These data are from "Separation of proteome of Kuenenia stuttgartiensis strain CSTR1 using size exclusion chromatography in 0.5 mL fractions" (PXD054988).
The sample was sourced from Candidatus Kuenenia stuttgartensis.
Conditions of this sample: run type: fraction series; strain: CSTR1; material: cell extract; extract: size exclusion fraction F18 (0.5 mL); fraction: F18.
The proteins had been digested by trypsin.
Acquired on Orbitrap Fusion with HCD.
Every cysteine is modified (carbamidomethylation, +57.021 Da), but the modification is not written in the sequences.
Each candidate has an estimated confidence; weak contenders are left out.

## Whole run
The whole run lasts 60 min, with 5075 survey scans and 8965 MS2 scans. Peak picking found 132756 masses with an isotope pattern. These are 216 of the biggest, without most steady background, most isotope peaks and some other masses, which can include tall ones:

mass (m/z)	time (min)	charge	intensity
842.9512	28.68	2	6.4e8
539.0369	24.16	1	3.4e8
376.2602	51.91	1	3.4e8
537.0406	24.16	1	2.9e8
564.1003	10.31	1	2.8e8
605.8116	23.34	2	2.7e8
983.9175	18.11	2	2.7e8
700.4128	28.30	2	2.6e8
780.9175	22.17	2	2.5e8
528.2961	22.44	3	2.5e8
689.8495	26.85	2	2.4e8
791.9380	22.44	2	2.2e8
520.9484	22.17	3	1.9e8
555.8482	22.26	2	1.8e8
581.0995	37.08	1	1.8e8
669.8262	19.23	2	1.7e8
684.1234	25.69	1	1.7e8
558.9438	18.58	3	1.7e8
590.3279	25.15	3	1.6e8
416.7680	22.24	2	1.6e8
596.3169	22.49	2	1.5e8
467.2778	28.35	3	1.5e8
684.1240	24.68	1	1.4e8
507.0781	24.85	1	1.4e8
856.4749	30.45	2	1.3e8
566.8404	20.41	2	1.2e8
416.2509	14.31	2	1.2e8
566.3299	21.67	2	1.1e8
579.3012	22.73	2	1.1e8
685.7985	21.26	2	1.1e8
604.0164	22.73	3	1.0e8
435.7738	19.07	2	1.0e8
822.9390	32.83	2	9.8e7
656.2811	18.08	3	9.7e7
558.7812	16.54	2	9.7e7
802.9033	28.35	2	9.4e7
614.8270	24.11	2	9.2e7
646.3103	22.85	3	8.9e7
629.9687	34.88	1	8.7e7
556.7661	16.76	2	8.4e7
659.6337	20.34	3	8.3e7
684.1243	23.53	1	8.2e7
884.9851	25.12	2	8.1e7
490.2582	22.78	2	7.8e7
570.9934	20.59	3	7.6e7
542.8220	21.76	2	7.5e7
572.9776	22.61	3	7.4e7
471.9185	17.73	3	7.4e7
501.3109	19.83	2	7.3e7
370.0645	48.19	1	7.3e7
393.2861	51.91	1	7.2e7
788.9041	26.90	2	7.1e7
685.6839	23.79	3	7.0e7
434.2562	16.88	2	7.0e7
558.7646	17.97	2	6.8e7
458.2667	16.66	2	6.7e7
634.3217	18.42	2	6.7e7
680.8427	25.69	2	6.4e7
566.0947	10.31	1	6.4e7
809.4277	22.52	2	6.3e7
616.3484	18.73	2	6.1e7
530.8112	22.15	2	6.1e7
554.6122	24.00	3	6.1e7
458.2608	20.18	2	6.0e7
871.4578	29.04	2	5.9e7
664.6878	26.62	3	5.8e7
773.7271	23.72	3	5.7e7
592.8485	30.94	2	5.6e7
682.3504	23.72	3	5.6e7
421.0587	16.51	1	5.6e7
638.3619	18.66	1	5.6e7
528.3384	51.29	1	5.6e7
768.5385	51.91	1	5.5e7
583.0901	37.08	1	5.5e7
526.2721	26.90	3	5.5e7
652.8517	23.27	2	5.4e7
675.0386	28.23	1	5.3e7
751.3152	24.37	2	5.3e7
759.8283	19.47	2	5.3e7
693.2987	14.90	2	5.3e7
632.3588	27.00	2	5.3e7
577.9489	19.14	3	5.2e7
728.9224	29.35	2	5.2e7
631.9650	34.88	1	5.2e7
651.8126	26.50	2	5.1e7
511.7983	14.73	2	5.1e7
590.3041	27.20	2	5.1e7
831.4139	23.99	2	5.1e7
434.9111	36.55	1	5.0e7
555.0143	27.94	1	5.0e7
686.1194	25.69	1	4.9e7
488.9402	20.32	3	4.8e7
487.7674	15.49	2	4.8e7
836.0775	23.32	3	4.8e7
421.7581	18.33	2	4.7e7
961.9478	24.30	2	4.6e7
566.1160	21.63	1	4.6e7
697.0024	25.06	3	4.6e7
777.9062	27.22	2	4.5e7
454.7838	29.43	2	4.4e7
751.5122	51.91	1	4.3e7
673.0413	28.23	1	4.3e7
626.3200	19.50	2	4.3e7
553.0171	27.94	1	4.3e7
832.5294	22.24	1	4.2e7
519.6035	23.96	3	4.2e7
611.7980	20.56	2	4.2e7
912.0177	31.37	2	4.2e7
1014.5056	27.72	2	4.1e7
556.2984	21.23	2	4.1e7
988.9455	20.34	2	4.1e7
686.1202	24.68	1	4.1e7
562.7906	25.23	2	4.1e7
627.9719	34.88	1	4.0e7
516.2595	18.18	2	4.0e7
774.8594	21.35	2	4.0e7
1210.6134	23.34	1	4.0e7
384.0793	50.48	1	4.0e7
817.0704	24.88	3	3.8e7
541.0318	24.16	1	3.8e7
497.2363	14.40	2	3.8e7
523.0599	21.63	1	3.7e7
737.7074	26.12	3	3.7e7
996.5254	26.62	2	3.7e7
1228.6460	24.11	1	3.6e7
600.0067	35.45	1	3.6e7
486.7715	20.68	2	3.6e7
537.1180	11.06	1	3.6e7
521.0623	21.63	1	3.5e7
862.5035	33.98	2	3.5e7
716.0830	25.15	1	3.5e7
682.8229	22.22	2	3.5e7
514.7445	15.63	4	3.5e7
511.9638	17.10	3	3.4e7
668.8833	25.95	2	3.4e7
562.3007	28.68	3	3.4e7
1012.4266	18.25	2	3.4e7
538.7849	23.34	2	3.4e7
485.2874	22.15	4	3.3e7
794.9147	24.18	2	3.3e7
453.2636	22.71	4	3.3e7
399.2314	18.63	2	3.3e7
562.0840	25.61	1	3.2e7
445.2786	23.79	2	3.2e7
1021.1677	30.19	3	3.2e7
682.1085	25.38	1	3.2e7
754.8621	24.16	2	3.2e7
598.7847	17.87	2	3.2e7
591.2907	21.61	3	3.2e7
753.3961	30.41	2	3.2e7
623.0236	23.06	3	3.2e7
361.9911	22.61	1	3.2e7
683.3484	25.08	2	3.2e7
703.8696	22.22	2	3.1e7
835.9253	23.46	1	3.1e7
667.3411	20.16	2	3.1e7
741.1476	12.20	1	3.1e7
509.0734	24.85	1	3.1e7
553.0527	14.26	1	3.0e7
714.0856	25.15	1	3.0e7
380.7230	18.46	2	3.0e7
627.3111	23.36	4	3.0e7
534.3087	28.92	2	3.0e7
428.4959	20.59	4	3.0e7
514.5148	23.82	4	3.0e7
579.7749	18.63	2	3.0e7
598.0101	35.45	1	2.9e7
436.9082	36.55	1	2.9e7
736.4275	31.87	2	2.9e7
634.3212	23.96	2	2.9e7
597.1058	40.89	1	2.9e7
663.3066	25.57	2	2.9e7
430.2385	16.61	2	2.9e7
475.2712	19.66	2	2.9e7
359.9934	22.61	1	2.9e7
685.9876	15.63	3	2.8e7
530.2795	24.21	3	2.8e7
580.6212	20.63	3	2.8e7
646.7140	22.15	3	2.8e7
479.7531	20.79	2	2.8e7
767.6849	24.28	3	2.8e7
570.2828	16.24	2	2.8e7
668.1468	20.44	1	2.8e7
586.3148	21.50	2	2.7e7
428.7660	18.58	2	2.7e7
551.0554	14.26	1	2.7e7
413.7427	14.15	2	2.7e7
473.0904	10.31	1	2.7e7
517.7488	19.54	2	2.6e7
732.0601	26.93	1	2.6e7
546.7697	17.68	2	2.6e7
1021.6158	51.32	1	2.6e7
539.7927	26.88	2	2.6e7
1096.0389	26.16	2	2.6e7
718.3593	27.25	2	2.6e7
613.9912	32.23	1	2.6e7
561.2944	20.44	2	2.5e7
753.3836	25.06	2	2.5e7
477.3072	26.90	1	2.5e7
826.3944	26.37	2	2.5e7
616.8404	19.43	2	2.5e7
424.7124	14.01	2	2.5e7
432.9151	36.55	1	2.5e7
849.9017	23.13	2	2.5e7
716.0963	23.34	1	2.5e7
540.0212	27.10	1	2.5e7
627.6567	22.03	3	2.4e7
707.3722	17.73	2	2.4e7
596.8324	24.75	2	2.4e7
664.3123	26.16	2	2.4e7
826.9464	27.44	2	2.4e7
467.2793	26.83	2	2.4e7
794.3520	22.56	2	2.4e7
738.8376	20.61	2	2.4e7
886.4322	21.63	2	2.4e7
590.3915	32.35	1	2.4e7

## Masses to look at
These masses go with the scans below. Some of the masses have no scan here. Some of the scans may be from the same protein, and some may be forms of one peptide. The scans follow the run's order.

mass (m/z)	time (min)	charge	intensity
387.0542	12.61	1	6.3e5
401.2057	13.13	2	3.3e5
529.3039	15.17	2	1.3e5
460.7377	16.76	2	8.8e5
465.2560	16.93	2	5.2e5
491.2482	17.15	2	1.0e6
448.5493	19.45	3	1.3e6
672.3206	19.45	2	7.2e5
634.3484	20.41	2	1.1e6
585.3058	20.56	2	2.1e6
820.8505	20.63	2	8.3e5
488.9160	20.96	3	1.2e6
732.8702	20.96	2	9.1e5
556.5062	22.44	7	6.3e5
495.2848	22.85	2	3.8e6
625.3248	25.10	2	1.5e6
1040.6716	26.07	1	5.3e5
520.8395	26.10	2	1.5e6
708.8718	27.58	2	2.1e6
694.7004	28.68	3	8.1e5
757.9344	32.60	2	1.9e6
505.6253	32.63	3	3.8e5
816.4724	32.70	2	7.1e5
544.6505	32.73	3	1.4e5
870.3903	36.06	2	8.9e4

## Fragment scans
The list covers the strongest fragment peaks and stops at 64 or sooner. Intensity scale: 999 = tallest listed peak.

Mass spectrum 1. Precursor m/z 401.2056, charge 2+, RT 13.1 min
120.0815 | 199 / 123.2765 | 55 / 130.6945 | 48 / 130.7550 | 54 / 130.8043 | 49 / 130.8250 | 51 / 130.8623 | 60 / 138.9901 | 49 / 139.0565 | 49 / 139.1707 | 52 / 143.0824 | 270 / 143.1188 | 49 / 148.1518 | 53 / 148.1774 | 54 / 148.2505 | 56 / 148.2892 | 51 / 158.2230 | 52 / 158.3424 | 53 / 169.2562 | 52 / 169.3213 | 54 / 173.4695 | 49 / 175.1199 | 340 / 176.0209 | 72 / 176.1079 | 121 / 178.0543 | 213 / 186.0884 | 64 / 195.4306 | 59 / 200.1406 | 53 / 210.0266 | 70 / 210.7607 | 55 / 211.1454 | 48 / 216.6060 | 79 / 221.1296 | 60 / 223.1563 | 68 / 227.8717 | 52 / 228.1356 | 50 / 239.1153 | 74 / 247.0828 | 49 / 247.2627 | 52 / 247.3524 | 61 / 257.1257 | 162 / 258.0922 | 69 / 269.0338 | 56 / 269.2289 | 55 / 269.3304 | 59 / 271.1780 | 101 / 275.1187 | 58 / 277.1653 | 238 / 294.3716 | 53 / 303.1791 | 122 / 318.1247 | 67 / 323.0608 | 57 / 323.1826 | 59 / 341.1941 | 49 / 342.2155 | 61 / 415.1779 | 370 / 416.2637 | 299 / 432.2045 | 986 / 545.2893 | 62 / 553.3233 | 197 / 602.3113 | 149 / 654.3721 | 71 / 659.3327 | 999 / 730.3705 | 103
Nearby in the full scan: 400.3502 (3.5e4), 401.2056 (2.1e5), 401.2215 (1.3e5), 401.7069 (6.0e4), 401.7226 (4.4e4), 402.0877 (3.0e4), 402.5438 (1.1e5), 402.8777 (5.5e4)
Assignment: AAGGIPCR - near certain, 99%
Marked peaks: 143.0824 (b2); 175.1199 (y1); 186.0884 (int AGG); 211.1454 (int IP); 228.1356 (int GGI); 239.1153 (b4-H2O); 257.1257 (b4); 258.0922 (int PC); 318.1247 (y2-NH3); 415.1779 (y3-NH3); 432.2045 (y3); 545.2893 (y4); 602.3113 (y5); 659.3327 (y6); 730.3705 (y7)

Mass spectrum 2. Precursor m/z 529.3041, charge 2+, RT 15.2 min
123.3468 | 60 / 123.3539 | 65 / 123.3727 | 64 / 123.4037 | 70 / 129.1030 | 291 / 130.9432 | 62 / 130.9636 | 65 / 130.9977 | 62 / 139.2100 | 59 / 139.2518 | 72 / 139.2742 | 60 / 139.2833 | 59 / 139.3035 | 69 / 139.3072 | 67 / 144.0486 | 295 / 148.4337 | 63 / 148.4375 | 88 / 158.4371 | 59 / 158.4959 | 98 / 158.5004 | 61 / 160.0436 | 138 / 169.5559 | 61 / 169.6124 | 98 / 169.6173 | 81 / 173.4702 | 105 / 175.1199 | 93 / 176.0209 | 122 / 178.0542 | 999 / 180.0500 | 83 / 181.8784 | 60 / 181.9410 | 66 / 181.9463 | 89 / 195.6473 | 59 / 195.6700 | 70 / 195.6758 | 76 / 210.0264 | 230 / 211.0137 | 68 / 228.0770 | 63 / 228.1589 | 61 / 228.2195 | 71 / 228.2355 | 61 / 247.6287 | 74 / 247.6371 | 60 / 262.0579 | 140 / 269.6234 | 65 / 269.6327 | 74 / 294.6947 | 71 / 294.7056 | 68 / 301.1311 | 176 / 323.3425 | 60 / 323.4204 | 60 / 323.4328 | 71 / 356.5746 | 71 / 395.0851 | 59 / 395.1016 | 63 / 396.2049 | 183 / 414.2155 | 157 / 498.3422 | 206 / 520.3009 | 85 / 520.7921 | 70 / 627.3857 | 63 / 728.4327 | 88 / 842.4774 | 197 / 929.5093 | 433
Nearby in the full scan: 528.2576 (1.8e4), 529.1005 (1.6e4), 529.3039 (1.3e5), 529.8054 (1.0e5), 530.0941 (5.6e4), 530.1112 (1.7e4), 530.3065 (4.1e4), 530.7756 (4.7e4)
Assignment: KSNTEPLLR - near certain, 99%
Marked peaks: 175.1199 (y1); 498.3422 (y4); 520.3009 (p-H2O^2); 520.7921 (p-NH3^2); 627.3857 (y5); 728.4327 (y6); 842.4774 (y7); 929.5093 (y8)

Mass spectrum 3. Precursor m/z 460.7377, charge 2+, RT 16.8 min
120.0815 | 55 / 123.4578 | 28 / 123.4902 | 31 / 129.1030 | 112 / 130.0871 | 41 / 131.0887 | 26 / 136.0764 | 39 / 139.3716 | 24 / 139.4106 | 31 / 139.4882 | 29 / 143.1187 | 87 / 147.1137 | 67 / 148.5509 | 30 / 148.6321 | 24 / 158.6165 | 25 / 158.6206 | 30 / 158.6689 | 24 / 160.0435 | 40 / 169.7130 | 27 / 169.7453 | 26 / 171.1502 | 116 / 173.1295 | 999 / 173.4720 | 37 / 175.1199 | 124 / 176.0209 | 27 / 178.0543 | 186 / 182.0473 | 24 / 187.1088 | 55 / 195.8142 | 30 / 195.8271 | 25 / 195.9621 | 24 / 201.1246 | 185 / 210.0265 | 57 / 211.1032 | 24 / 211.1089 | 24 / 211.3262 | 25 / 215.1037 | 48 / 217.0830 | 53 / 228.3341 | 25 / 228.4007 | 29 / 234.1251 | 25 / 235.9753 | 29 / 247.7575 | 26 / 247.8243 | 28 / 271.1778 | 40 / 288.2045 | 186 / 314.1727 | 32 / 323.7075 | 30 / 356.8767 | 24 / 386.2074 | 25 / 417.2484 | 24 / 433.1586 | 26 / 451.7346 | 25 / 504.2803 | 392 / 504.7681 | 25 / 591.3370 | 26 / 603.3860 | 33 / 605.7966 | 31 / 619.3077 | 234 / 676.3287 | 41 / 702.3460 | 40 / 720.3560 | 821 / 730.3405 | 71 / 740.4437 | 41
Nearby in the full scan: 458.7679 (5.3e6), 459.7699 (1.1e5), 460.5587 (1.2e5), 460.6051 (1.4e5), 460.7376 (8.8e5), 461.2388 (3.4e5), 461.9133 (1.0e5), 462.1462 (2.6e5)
Assignment: SLTDSELR - near certain, 99%
Marked peaks: 173.1295 (a2); 175.1199 (y1); 201.1246 (b2); 217.0830 (int TD); 271.1778 (y2-NH3); 288.2045 (y2); 417.2484 (y3); 433.1586 (int TDSE); 451.7346 (p-H2O^2); 504.2803 (y4); 619.3077 (y5); 702.3460 (y6-H2O); 720.3560 (y6)

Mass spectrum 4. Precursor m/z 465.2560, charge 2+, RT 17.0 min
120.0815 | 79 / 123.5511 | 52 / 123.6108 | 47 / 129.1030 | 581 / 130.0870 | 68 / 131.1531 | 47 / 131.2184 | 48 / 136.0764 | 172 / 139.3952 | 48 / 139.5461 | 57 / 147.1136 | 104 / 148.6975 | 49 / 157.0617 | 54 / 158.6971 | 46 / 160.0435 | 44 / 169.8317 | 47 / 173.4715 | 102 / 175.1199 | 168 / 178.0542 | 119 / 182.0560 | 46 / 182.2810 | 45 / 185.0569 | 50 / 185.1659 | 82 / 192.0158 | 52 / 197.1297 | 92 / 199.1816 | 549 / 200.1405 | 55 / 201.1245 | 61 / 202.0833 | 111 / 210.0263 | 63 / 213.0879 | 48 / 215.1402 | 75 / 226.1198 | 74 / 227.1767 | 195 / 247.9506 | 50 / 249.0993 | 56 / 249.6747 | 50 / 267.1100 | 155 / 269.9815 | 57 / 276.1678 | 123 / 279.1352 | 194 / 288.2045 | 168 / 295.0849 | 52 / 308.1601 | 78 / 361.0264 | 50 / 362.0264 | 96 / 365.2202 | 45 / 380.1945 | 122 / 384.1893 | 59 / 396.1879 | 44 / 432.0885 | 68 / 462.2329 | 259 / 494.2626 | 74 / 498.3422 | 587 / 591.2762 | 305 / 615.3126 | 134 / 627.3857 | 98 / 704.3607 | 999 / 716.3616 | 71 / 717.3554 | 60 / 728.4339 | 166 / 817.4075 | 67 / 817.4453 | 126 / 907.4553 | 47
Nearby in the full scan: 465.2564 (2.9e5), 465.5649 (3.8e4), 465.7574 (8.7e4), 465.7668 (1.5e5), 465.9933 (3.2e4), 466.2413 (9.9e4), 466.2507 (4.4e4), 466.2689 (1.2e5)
Compared with scan 2, this peptide measures about 128.10 Da lighter. Recurring here: that scan's y1, y4, y5 and y6.
Assignment: SNTEPLLR - likely, 80%; something else - long shot, 20%
Marked peaks: 175.1199 (y1); 185.0569 (b2-NH3); 202.0833 (b2); 249.6747 (y4^2); 288.2045 (y2); 498.3422 (y4); 627.3857 (y5); 728.4339 (y6)

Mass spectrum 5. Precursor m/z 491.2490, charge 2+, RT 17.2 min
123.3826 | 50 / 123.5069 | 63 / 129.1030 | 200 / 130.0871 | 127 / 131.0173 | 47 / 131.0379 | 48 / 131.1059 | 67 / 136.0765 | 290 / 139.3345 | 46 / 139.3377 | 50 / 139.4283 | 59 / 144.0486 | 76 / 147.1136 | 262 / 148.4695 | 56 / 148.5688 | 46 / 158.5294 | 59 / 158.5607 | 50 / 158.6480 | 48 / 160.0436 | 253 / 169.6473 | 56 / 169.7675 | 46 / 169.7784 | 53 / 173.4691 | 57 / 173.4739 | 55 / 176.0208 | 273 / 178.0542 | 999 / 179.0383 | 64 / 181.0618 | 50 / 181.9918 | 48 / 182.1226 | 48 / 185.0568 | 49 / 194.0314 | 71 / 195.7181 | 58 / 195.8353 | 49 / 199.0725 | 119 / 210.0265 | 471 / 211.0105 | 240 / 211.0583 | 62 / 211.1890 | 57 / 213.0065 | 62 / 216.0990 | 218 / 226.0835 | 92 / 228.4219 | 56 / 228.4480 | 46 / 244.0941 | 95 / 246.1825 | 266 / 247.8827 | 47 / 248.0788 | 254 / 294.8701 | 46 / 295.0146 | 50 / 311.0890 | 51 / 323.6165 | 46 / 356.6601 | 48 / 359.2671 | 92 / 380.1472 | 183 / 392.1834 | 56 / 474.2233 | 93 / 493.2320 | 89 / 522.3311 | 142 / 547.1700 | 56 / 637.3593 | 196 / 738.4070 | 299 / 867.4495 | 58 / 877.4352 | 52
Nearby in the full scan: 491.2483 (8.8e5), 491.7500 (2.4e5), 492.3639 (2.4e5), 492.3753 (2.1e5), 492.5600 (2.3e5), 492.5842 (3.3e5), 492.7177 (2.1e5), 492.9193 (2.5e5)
Assignment: NETDYIVK - near certain, 99%
Marked peaks: 129.1030 (y1-H2O); 130.0871 (y1-NH3); 136.0765 (imm. Y); 147.1136 (y1); 216.0990 (a2); 226.0835 (b2-H2O); 244.0941 (b2); 246.1825 (y2); 359.2671 (y3); 380.1472 (int TDY); 392.1834 (int DYI); 493.2320 (int TDYI); 522.3311 (y4); 637.3593 (y5); 738.4070 (y6); 867.4495 (y7)

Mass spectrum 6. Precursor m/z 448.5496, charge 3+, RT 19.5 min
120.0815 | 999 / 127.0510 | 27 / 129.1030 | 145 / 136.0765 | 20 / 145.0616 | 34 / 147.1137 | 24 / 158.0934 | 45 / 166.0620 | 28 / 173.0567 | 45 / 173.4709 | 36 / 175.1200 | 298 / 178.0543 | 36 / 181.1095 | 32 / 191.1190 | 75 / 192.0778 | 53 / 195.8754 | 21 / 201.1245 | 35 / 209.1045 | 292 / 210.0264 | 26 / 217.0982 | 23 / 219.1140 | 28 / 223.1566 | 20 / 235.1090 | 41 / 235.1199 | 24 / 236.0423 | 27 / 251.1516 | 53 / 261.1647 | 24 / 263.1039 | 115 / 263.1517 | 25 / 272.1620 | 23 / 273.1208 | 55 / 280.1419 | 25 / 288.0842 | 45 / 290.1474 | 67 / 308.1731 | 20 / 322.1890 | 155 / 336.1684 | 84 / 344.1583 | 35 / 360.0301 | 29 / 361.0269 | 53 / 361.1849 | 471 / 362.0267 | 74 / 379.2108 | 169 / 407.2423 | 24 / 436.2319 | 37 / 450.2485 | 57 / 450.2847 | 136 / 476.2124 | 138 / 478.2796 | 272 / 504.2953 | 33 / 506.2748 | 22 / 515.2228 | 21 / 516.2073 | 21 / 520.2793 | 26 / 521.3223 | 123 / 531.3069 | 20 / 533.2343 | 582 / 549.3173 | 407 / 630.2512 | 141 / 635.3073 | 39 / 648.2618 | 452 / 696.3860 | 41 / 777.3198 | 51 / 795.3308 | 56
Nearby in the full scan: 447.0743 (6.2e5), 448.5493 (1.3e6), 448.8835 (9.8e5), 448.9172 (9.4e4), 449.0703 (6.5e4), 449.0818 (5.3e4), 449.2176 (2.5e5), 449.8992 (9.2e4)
Assignment: AHLGVAFDGDADR - near certain, 99%
Marked peaks: 120.0815 (imm. F); 145.0616 (int DG-CO); 158.0934 (y1-NH3); 173.0567 (int DG); 175.1200 (y1); 181.1095 (a2); 191.1190 (int AF-CO); 209.1045 (b2); 219.1140 (int AF); 223.1566 (int HL-CO); 235.1090 (int FD-CO); 251.1516 (int HL); 263.1039 (int FD); 273.1208 (y2-NH3); 288.0842 (int DGD); 290.1474 (y2); 308.1731 (int HLG); 322.1890 (b3); 344.1583 (y3-NH3); 361.1849 (y3); 379.2108 (b4); 407.2423 (int HLGV); 450.2847 (a5); 476.2124 (y4); 478.2796 (b5); 515.2228 (y5-H2O); 516.2073 (y5-NH3); 521.3223 (a6); 531.3069 (b6-H2O); 533.2343 (y5); 549.3173 (b6); 630.2512 (y6-H2O); 648.2618 (y6); 696.3860 (b7); 777.3198 (y7-H2O); 795.3308 (y7)

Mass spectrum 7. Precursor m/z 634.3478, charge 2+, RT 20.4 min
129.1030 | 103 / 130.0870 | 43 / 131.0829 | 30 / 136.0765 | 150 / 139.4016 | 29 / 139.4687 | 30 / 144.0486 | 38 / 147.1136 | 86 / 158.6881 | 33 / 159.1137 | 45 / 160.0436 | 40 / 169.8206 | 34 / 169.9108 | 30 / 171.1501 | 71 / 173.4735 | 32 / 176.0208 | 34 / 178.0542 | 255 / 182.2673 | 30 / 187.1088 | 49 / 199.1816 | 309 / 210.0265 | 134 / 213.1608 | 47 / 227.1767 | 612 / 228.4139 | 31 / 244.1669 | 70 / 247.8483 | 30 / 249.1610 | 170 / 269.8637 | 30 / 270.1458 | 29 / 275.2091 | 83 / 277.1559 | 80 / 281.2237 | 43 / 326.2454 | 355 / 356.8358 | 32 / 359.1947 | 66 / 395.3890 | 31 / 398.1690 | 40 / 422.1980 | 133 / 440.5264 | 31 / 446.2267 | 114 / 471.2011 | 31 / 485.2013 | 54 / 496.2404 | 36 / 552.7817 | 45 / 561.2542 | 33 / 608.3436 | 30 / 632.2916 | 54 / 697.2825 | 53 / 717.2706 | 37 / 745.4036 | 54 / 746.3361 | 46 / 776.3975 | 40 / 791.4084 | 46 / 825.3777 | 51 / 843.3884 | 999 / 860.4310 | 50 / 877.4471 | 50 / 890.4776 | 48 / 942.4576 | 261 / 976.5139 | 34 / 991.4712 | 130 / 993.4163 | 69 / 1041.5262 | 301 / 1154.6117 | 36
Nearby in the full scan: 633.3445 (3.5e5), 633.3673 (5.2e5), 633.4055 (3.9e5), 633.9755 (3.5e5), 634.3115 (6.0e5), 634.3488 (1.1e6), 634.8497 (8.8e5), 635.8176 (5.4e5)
Assignment: ILVVPNADSPDK - near certain, 99%
Marked peaks: 129.1030 (y1-H2O); 130.0870 (y1-NH3); 147.1136 (y1); 199.1816 (a2); 213.1608 (int LV); 227.1767 (b2); 326.2454 (b3); 359.1947 (y3); 398.1690 (int PNAD); 422.1980 (y8^2); 446.2267 (y4); 485.2013 (int PNADS); 561.2542 (y5); 632.2916 (y6); 746.3361 (y7); 825.3777 (y8-H2O); 843.3884 (y8); 942.4576 (y9); 1041.5262 (y10); 1154.6117 (y11)

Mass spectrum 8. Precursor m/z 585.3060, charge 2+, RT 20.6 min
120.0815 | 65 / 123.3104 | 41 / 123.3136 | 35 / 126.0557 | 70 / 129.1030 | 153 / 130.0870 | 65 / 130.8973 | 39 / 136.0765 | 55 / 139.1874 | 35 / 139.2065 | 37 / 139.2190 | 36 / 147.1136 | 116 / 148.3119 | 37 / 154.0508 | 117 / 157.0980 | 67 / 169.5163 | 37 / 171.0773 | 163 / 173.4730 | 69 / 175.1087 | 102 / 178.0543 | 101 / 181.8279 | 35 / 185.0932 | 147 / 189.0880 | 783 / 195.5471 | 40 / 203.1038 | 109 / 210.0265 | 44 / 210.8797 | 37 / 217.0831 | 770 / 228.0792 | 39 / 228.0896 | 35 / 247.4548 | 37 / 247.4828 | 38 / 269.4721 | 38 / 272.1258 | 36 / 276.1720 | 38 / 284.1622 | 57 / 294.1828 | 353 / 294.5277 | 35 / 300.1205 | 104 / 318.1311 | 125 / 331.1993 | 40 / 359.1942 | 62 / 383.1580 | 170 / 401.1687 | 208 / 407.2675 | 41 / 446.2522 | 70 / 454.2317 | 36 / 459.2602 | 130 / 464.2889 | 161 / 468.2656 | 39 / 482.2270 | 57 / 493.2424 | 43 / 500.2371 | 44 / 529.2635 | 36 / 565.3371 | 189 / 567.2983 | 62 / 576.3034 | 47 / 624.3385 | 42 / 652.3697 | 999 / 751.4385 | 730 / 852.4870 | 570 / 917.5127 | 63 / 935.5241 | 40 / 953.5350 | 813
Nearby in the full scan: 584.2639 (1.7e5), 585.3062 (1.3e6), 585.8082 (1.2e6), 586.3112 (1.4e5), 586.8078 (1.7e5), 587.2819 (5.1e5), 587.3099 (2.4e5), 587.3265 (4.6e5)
Assignment: SETTVSTGIFK - near certain, 99%
Marked peaks: 120.0815 (imm. F); 129.1030 (y1-H2O); 130.0870 (y1-NH3); 147.1136 (y1); 175.1087 (int TT-CO); 185.0932 (int TT-H2O); 189.0880 (a2); 203.1038 (int TT); 217.0831 (b2); 276.1720 (y2-H2O); 294.1828 (y2); 300.1205 (b3-H2O); 318.1311 (b3); 359.1942 (int STGI); 401.1687 (b4-H2O); 407.2675 (y3); 464.2889 (y4); 468.2656 (y9-H2O^2); 500.2371 (b5-H2O); 565.3371 (y5); 576.3034 (p-H2O^2); 652.3697 (y6); 751.4385 (y7); 852.4870 (y8); 935.5241 (y9-H2O); 953.5350 (y9)

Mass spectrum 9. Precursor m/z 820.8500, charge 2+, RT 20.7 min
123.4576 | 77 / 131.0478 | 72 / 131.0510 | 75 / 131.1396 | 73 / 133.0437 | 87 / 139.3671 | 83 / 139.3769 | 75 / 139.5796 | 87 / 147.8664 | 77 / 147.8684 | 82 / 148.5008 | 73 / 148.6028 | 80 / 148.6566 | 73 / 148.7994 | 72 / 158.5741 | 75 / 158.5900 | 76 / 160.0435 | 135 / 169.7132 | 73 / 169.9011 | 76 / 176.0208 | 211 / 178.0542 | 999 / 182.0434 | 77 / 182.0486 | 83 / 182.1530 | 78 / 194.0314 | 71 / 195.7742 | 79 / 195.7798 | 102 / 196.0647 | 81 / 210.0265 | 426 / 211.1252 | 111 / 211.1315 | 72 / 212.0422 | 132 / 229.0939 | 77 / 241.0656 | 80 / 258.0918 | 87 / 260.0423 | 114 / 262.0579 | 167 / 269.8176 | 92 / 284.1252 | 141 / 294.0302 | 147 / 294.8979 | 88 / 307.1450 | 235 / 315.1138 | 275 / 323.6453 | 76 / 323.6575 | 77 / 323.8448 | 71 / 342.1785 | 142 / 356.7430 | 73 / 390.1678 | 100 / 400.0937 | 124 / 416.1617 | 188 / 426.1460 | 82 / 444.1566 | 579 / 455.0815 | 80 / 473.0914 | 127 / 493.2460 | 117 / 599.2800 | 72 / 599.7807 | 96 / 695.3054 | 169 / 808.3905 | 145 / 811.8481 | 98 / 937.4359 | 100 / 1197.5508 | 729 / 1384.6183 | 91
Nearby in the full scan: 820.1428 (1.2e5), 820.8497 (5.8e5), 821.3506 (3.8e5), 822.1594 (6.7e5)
Assignment: CPGEPYEISDSVCK - near certain, 99%
Marked peaks: 133.0437 (a1); 258.0918 (b2); 284.1252 (int PGE); 307.1450 (y2); 315.1138 (b3); 390.1678 (int EPY); 416.1617 (a4); 426.1460 (b4-H2O); 444.1566 (b4); 493.2460 (y4); 599.2800 (y10^2); 599.7807 (y10^2 M+1); 695.3054 (y6); 808.3905 (y7); 811.8481 (p-H2O^2); 937.4359 (y8); 1197.5508 (y10)

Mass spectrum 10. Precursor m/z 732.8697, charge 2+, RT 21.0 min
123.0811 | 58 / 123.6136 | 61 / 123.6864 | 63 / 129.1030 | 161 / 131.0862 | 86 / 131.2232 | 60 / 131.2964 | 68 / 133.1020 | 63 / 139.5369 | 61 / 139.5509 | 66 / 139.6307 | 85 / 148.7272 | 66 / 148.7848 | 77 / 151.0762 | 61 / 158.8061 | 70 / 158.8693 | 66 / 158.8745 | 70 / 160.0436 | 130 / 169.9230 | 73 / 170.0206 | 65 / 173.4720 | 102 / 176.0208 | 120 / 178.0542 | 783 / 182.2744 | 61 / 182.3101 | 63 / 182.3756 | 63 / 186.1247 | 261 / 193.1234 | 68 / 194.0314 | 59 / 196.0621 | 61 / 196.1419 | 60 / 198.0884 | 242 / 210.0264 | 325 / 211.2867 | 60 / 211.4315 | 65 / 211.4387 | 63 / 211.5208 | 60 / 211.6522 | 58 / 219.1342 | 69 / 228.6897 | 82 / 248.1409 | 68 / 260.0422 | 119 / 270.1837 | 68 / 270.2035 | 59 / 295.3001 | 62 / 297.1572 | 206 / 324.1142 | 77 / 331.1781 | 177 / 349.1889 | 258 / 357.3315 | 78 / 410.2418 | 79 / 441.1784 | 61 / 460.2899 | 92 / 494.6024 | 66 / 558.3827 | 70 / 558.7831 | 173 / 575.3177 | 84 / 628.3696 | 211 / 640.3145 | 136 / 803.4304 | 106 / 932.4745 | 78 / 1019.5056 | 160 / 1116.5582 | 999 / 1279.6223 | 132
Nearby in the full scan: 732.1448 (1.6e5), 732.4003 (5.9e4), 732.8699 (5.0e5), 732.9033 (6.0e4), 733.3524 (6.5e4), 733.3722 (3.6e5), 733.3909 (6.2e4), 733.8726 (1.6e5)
Assignment: GKYPSELDDLTAR - near certain, 99%
Marked peaks: 186.1247 (b2); 331.1781 (b3-H2O); 349.1889 (b3); 460.2899 (y4); 558.7831 (y10^2); 575.3177 (y5); 640.3145 (y11^2); 803.4304 (y7); 932.4745 (y8); 1019.5056 (y9); 1116.5582 (y10); 1279.6223 (y11)

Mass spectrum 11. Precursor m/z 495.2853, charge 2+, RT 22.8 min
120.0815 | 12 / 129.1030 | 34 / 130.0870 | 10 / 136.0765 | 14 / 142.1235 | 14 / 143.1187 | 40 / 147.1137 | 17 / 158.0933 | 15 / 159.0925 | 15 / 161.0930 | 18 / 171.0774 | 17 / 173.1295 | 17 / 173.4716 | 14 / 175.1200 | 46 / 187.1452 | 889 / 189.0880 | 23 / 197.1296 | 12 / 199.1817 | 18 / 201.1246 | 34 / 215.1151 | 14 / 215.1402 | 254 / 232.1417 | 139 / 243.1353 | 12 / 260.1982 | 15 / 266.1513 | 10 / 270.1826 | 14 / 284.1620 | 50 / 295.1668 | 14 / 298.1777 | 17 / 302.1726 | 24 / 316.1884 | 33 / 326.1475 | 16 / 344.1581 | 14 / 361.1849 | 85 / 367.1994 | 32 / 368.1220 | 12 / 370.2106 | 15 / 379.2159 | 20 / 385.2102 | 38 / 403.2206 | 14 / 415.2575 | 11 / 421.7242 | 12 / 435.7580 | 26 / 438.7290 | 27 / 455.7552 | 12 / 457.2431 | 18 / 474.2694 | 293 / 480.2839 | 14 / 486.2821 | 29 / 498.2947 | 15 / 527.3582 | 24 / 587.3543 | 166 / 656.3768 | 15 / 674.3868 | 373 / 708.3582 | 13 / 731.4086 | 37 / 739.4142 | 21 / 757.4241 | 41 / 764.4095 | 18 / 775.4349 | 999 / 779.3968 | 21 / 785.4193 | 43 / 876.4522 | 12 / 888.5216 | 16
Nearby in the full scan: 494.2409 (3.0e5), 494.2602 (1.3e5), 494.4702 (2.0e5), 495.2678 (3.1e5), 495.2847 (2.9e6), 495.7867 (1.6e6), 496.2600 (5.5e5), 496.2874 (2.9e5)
Assignment: TLTSIIEGR - near certain, 99%
Marked peaks: 158.0933 (y1-NH3); 161.0930 (int TS-CO); 171.0774 (int TS-H2O); 173.1295 (int SI-CO); 175.1200 (y1); 187.1452 (a2); 189.0880 (int TS); 197.1296 (b2-H2O); 201.1246 (int SI); 215.1151 (y2-NH3); 215.1402 (b2); 232.1417 (y2); 243.1353 (int IE); 284.1620 (int LTS-H2O); 298.1777 (b3-H2O); 302.1726 (int LTS); 316.1884 (b3); 344.1581 (y3-NH3); 361.1849 (y3); 379.2159 (y7-H2O^2); 385.2102 (b4-H2O); 403.2206 (b4); 415.2575 (int LTSI); 435.7580 (y8-H2O^2); 457.2431 (y4-NH3); 474.2694 (y4); 486.2821 (p-H2O^2); 498.2947 (b5-H2O); 587.3543 (y5); 656.3768 (y6-H2O); 674.3868 (y6); 757.4241 (y7-H2O); 775.4349 (y7); 888.5216 (y8)

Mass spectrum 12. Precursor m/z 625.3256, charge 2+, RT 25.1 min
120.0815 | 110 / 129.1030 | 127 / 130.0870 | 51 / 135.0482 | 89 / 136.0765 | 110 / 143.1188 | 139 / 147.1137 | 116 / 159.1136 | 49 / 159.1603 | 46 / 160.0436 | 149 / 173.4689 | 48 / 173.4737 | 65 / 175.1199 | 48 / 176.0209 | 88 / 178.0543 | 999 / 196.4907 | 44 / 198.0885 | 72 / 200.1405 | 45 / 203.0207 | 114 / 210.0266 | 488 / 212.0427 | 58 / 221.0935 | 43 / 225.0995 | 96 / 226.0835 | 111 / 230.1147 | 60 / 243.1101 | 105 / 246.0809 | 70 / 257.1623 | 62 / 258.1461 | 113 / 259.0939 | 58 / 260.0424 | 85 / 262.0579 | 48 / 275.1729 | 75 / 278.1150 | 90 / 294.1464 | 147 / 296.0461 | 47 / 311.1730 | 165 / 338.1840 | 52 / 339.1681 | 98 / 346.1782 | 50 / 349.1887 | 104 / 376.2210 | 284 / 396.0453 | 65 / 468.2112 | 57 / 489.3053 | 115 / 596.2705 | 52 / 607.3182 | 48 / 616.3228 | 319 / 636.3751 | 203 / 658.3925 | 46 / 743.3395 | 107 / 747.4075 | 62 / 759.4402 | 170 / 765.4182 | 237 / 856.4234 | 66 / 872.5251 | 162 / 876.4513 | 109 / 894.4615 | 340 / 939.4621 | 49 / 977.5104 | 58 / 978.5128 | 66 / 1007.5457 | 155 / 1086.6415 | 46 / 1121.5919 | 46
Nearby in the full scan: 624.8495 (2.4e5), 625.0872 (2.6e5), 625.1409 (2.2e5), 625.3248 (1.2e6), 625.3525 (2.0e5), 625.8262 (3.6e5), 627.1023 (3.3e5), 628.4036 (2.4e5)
Assignment: QNIEEFLTQK - near certain, 99%
Marked peaks: 120.0815 (imm. F); 129.1030 (y1-H2O); 130.0870 (y1-NH3); 147.1137 (y1); 225.0995 (b2-H2O); 226.0835 (b2-NH3); 230.1147 (int TQ); 243.1101 (b2); 257.1623 (y2-H2O); 258.1461 (y2-NH3); 259.0939 (int EE); 275.1729 (y2); 338.1840 (b3-H2O); 339.1681 (b3-NH3); 376.2210 (y3); 468.2112 (b4-NH3); 489.3053 (y4); 596.2705 (b5-H2O); 616.3228 (p-H2O^2); 636.3751 (y5); 743.3395 (b6-H2O); 747.4075 (y6-H2O); 765.4182 (y6); 856.4234 (b7-H2O); 876.4513 (y7-H2O); 894.4615 (y7); 1007.5457 (y8); 1121.5919 (y9)

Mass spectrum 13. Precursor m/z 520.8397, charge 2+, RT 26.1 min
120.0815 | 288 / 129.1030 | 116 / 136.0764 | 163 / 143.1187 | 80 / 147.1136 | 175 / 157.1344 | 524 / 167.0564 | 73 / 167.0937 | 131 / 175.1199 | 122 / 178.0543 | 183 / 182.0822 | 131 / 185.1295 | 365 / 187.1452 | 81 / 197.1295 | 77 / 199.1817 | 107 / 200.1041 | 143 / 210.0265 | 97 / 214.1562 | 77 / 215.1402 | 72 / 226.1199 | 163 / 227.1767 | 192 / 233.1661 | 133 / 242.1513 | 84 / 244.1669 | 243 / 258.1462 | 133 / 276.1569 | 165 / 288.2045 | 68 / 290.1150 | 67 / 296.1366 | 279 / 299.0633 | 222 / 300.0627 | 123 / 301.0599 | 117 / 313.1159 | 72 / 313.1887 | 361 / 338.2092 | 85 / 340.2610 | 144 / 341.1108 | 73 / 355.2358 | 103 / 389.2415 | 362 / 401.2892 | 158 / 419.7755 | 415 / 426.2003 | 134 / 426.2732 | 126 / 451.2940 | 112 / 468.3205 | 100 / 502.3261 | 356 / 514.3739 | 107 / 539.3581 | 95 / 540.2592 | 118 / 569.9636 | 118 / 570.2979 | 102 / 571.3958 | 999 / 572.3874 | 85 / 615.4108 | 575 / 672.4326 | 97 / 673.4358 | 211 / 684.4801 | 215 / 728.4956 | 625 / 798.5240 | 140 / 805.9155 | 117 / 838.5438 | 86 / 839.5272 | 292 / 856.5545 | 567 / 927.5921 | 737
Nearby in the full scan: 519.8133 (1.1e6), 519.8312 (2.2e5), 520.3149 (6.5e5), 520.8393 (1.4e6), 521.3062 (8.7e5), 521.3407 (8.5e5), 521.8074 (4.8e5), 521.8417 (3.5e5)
Assignment: IAQILLLEK - near certain, 99%
Marked peaks: 129.1030 (y1-H2O); 147.1136 (y1); 157.1344 (a2); 185.1295 (b2); 199.1817 (int IL-CO); 200.1041 (int AQ); 214.1562 (int QI-CO); 227.1767 (int IL); 242.1513 (int QI); 258.1462 (y2-H2O); 276.1569 (y2); 313.1887 (b3); 340.2610 (int ILL); 355.2358 (int QIL); 389.2415 (y3); 419.7755 (y7-H2O^2); 426.2732 (b4); 468.3205 (int QILL); 502.3261 (y4); 539.3581 (b5); 615.4108 (y5); 728.4956 (y6); 838.5438 (y7-H2O); 839.5272 (y7-NH3); 856.5545 (y7); 927.5921 (y8)

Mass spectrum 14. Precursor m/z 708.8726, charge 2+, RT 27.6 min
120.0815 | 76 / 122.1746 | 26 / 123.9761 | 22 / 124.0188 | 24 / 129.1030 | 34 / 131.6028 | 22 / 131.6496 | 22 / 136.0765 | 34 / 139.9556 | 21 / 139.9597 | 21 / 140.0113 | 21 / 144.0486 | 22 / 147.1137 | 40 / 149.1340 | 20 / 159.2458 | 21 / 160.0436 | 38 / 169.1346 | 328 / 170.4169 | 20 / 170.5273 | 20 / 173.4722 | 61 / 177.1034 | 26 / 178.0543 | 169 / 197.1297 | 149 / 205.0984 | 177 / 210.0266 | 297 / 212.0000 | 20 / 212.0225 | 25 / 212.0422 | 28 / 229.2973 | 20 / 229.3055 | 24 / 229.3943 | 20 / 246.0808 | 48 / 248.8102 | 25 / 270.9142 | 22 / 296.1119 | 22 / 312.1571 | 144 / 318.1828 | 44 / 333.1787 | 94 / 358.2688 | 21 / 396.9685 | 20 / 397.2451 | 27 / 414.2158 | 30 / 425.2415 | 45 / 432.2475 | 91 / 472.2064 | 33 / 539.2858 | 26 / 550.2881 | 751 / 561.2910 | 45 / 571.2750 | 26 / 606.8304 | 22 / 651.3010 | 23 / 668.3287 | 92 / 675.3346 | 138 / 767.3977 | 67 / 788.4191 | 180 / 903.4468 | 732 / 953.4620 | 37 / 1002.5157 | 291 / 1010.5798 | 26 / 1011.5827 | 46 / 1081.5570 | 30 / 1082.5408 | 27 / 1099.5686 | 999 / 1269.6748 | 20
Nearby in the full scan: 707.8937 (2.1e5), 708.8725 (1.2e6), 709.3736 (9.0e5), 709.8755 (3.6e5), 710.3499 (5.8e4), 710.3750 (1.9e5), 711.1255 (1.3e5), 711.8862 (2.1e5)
Assignment: FGIPVDLNEVGEK - near certain, 99%
Marked peaks: 120.0815 (imm. F); 129.1030 (y1-H2O); 147.1137 (y1); 169.1346 (int PV-CO); 177.1034 (a2); 197.1297 (int PV); 205.0984 (b2); 312.1571 (int PVD); 318.1828 (b3); 333.1787 (y3); 425.2415 (int IPVD); 432.2475 (y4); 472.2064 (int DLNE); 539.2858 (int PVDLN); 550.2881 (y10^2); 561.2910 (y5); 606.8304 (y11^2); 668.3287 (int PVDLNE); 675.3346 (y6); 788.4191 (y7); 903.4468 (y8); 1002.5157 (y9); 1081.5570 (y10-H2O); 1082.5408 (y10-NH3); 1099.5686 (y10); 1269.6748 (y12)

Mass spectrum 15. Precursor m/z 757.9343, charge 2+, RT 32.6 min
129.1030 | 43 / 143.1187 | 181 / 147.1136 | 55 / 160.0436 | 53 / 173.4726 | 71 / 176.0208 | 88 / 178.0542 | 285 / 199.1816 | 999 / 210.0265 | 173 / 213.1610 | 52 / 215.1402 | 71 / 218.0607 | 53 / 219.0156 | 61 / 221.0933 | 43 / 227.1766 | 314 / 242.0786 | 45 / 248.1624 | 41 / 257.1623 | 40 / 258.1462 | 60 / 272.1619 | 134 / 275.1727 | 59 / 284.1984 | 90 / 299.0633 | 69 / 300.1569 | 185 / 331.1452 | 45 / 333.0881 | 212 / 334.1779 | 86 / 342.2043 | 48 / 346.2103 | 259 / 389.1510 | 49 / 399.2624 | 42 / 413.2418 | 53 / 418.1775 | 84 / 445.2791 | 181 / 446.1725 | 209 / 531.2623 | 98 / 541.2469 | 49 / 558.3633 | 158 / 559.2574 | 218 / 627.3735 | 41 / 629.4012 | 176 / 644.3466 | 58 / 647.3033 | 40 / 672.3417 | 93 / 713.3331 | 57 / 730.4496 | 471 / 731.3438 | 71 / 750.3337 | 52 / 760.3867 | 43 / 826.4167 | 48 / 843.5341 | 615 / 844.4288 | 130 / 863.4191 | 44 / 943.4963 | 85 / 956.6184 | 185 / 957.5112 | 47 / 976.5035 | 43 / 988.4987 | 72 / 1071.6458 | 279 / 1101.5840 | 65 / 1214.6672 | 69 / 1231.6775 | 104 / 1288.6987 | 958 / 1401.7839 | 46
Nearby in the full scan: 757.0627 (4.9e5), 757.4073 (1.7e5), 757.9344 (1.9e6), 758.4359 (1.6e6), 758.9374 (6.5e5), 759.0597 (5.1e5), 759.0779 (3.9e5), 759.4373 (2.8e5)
Assignment: IIGCDIITALVAQK - near certain, 99%
Marked peaks: 129.1030 (y1-H2O); 147.1136 (y1); 199.1816 (a2); 213.1610 (int LV); 215.1402 (int IT); 218.0607 (int GC); 227.1766 (b2); 257.1623 (y2-H2O); 258.1462 (y2-NH3); 275.1727 (y2); 284.1984 (b3); 331.1452 (int IGC); 333.0881 (int GCD); 342.2043 (int DII); 346.2103 (y3); 389.1510 (int CDI); 399.2624 (int IITA); 445.2791 (y4); 446.1725 (int IGCD); 531.2623 (a5); 541.2469 (b5-H2O); 558.3633 (y5); 559.2574 (b5); 629.4012 (y6); 644.3466 (a6); 672.3417 (b6); 730.4496 (y7); 843.5341 (y8); 956.6184 (y9); 957.5112 (b9); 1071.6458 (y10); 1231.6775 (y11); 1288.6987 (y12); 1401.7839 (y13)

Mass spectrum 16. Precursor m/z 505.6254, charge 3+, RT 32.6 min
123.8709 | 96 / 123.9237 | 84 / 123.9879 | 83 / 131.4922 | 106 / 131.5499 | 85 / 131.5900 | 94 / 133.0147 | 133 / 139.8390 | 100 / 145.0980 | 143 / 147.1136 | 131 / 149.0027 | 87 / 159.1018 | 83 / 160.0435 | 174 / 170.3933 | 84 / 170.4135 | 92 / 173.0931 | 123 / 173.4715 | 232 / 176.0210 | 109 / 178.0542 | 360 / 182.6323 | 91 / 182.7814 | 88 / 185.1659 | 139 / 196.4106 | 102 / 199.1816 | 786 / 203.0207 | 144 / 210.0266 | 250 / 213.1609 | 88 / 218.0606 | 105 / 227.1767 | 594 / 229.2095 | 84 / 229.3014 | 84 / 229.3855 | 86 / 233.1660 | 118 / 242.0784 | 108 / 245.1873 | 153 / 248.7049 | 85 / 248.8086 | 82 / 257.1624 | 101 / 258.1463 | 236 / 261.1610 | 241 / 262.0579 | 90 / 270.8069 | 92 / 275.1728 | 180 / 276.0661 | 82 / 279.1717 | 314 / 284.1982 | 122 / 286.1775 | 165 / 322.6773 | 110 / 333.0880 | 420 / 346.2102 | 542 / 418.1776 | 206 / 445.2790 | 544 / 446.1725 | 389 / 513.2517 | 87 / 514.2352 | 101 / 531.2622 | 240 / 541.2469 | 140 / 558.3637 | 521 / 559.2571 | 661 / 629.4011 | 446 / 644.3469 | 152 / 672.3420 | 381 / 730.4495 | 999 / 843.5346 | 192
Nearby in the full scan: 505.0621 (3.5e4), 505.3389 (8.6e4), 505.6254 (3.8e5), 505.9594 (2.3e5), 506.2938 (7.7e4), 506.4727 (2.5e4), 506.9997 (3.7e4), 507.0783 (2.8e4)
Same neutral mass as scan 15, in a different charge state and at about the same time. Shared peaks include scan 15's y1, y2, y3, y4, y5, y6, y7 and y8.
Assignment: IIGCDIITALVAQK - near certain, 99%
Marked peaks: 145.0980 (int TA-CO); 147.1136 (y1); 173.0931 (int TA); 185.1659 (int LV-CO); 199.1816 (a2); 213.1609 (int LV); 218.0606 (int GC); 227.1767 (b2); 257.1624 (y2-H2O); 258.1463 (y2-NH3); 275.1728 (y2); 276.0661 (int CD); 284.1982 (b3); 286.1775 (int ITA); 333.0880 (int GCD); 346.2102 (y3); 445.2790 (y4); 446.1725 (int IGCD); 531.2622 (a5); 541.2469 (b5-H2O); 558.3637 (y5); 559.2571 (b5); 629.4011 (y6); 644.3469 (a6); 672.3420 (b6); 730.4495 (y7); 843.5346 (y8)

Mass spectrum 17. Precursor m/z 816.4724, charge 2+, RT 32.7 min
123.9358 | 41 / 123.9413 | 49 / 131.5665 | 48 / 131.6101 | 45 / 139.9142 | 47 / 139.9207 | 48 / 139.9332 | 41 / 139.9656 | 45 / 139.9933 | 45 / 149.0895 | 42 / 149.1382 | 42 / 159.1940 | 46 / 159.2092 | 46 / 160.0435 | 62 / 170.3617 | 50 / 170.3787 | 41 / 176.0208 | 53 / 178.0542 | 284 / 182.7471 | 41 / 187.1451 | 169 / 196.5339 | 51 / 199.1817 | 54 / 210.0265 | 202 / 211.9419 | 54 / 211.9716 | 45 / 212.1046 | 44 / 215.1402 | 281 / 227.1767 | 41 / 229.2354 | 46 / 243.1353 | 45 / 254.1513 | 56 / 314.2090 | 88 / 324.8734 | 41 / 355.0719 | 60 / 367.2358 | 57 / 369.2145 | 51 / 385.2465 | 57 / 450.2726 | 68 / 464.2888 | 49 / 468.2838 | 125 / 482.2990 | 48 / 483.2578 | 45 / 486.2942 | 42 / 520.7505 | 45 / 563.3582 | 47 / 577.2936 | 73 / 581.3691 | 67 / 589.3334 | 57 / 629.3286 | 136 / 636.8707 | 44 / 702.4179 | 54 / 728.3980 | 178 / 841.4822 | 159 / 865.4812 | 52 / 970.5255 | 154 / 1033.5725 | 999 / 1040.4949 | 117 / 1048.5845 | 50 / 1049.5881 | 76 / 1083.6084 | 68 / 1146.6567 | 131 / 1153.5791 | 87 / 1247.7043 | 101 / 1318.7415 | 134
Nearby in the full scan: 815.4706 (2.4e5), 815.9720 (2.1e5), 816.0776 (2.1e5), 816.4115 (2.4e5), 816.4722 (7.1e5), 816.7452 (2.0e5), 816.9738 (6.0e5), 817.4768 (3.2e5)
Assignment: TLVATLPAYLNALSGK - near certain, 99%
Marked peaks: 187.1451 (a2); 215.1402 (b2); 314.2090 (b3); 367.2358 (b4-H2O); 385.2465 (b4); 468.2838 (b5-H2O); 486.2942 (b5); 581.3691 (b6-H2O); 589.3334 (y6); 702.4179 (y7); 865.4812 (y8); 1033.5725 (y10); 1146.6567 (y11); 1247.7043 (y12); 1318.7415 (y13)

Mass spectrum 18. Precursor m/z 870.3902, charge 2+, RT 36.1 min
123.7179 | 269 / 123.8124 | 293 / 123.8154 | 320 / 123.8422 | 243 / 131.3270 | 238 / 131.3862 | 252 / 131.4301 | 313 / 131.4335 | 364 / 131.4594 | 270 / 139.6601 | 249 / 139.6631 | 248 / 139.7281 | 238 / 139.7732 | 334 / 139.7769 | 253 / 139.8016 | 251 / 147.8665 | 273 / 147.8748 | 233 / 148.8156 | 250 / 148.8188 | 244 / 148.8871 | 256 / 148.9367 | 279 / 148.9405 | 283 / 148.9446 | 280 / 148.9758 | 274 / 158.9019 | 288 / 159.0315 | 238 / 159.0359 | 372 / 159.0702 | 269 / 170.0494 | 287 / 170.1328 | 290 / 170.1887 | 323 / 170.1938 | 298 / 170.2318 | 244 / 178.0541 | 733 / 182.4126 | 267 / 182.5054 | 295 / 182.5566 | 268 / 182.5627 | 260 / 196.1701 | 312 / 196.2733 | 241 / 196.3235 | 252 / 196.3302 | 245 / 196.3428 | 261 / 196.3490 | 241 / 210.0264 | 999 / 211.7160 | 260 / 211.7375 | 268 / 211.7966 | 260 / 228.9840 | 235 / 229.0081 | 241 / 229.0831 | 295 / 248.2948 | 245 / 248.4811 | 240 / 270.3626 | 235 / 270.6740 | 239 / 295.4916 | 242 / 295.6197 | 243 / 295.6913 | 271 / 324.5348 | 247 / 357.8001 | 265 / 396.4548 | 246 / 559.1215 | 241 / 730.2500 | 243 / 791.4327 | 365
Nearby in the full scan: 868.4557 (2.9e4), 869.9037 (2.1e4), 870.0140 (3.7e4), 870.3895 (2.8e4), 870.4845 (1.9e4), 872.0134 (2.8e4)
Assignment: unidentified

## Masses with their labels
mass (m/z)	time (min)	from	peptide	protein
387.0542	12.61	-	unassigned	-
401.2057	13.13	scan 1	AAGGIPCR	MANB
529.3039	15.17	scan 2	KSNTEPLLR	MANB
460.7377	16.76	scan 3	SLTDSELR	secA
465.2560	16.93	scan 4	SNTEPLLR (uncertain)	MANB, if the peptide is right
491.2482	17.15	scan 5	NETDYIVK	secA
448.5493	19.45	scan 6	AHLGVAFDGDADR	MANB
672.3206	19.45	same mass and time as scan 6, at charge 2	AHLGVAFDGDADR	MANB
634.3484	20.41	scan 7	ILVVPNADSPDK	secA
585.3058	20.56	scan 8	SETTVSTGIFK	MANB
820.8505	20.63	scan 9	CPGEPYEISDSVCK	MANB
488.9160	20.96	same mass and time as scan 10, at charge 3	GKYPSELDDLTAR	MANB
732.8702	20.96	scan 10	GKYPSELDDLTAR	MANB
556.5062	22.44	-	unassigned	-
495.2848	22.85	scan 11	TLTSIIEGR	MANB
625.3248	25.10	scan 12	QNIEEFLTQK	secA
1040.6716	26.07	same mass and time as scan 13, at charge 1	IAQILLLEK	secA
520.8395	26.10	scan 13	IAQILLLEK	secA
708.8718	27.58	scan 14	FGIPVDLNEVGEK	secA
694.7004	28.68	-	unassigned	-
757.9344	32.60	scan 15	IIGCDIITALVAQK	MANB
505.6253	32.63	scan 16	IIGCDIITALVAQK	MANB
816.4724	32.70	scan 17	TLVATLPAYLNALSGK	secA
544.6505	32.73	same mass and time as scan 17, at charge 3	TLVATLPAYLNALSGK	secA
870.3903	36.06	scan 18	unassigned	-

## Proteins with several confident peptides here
- Scans 1, 2, 6, 8, 9, 10, 11, 15 and 16: 8 peptides of Phosphomannomutase (MANB, Q1Q013, Kuenenia stuttgartiensis). These scans cover residues 10-23, 51-61, 67-79, 287-299, 309-322, 348-355, 469-477 and 494-502 of its 502 residues. Scan 4 may belong here too.
- Scans 3, 5, 7, 12, 13, 14 and 17: 7 peptides of Protein translocase subunit SecA (secA, Q1PUK6, Kuenenia stuttgartiensis). These scans cover residues 33-40, 74-85, 115-130, 312-319, 685-697, 700-709 and 729-737 of its 880 residues.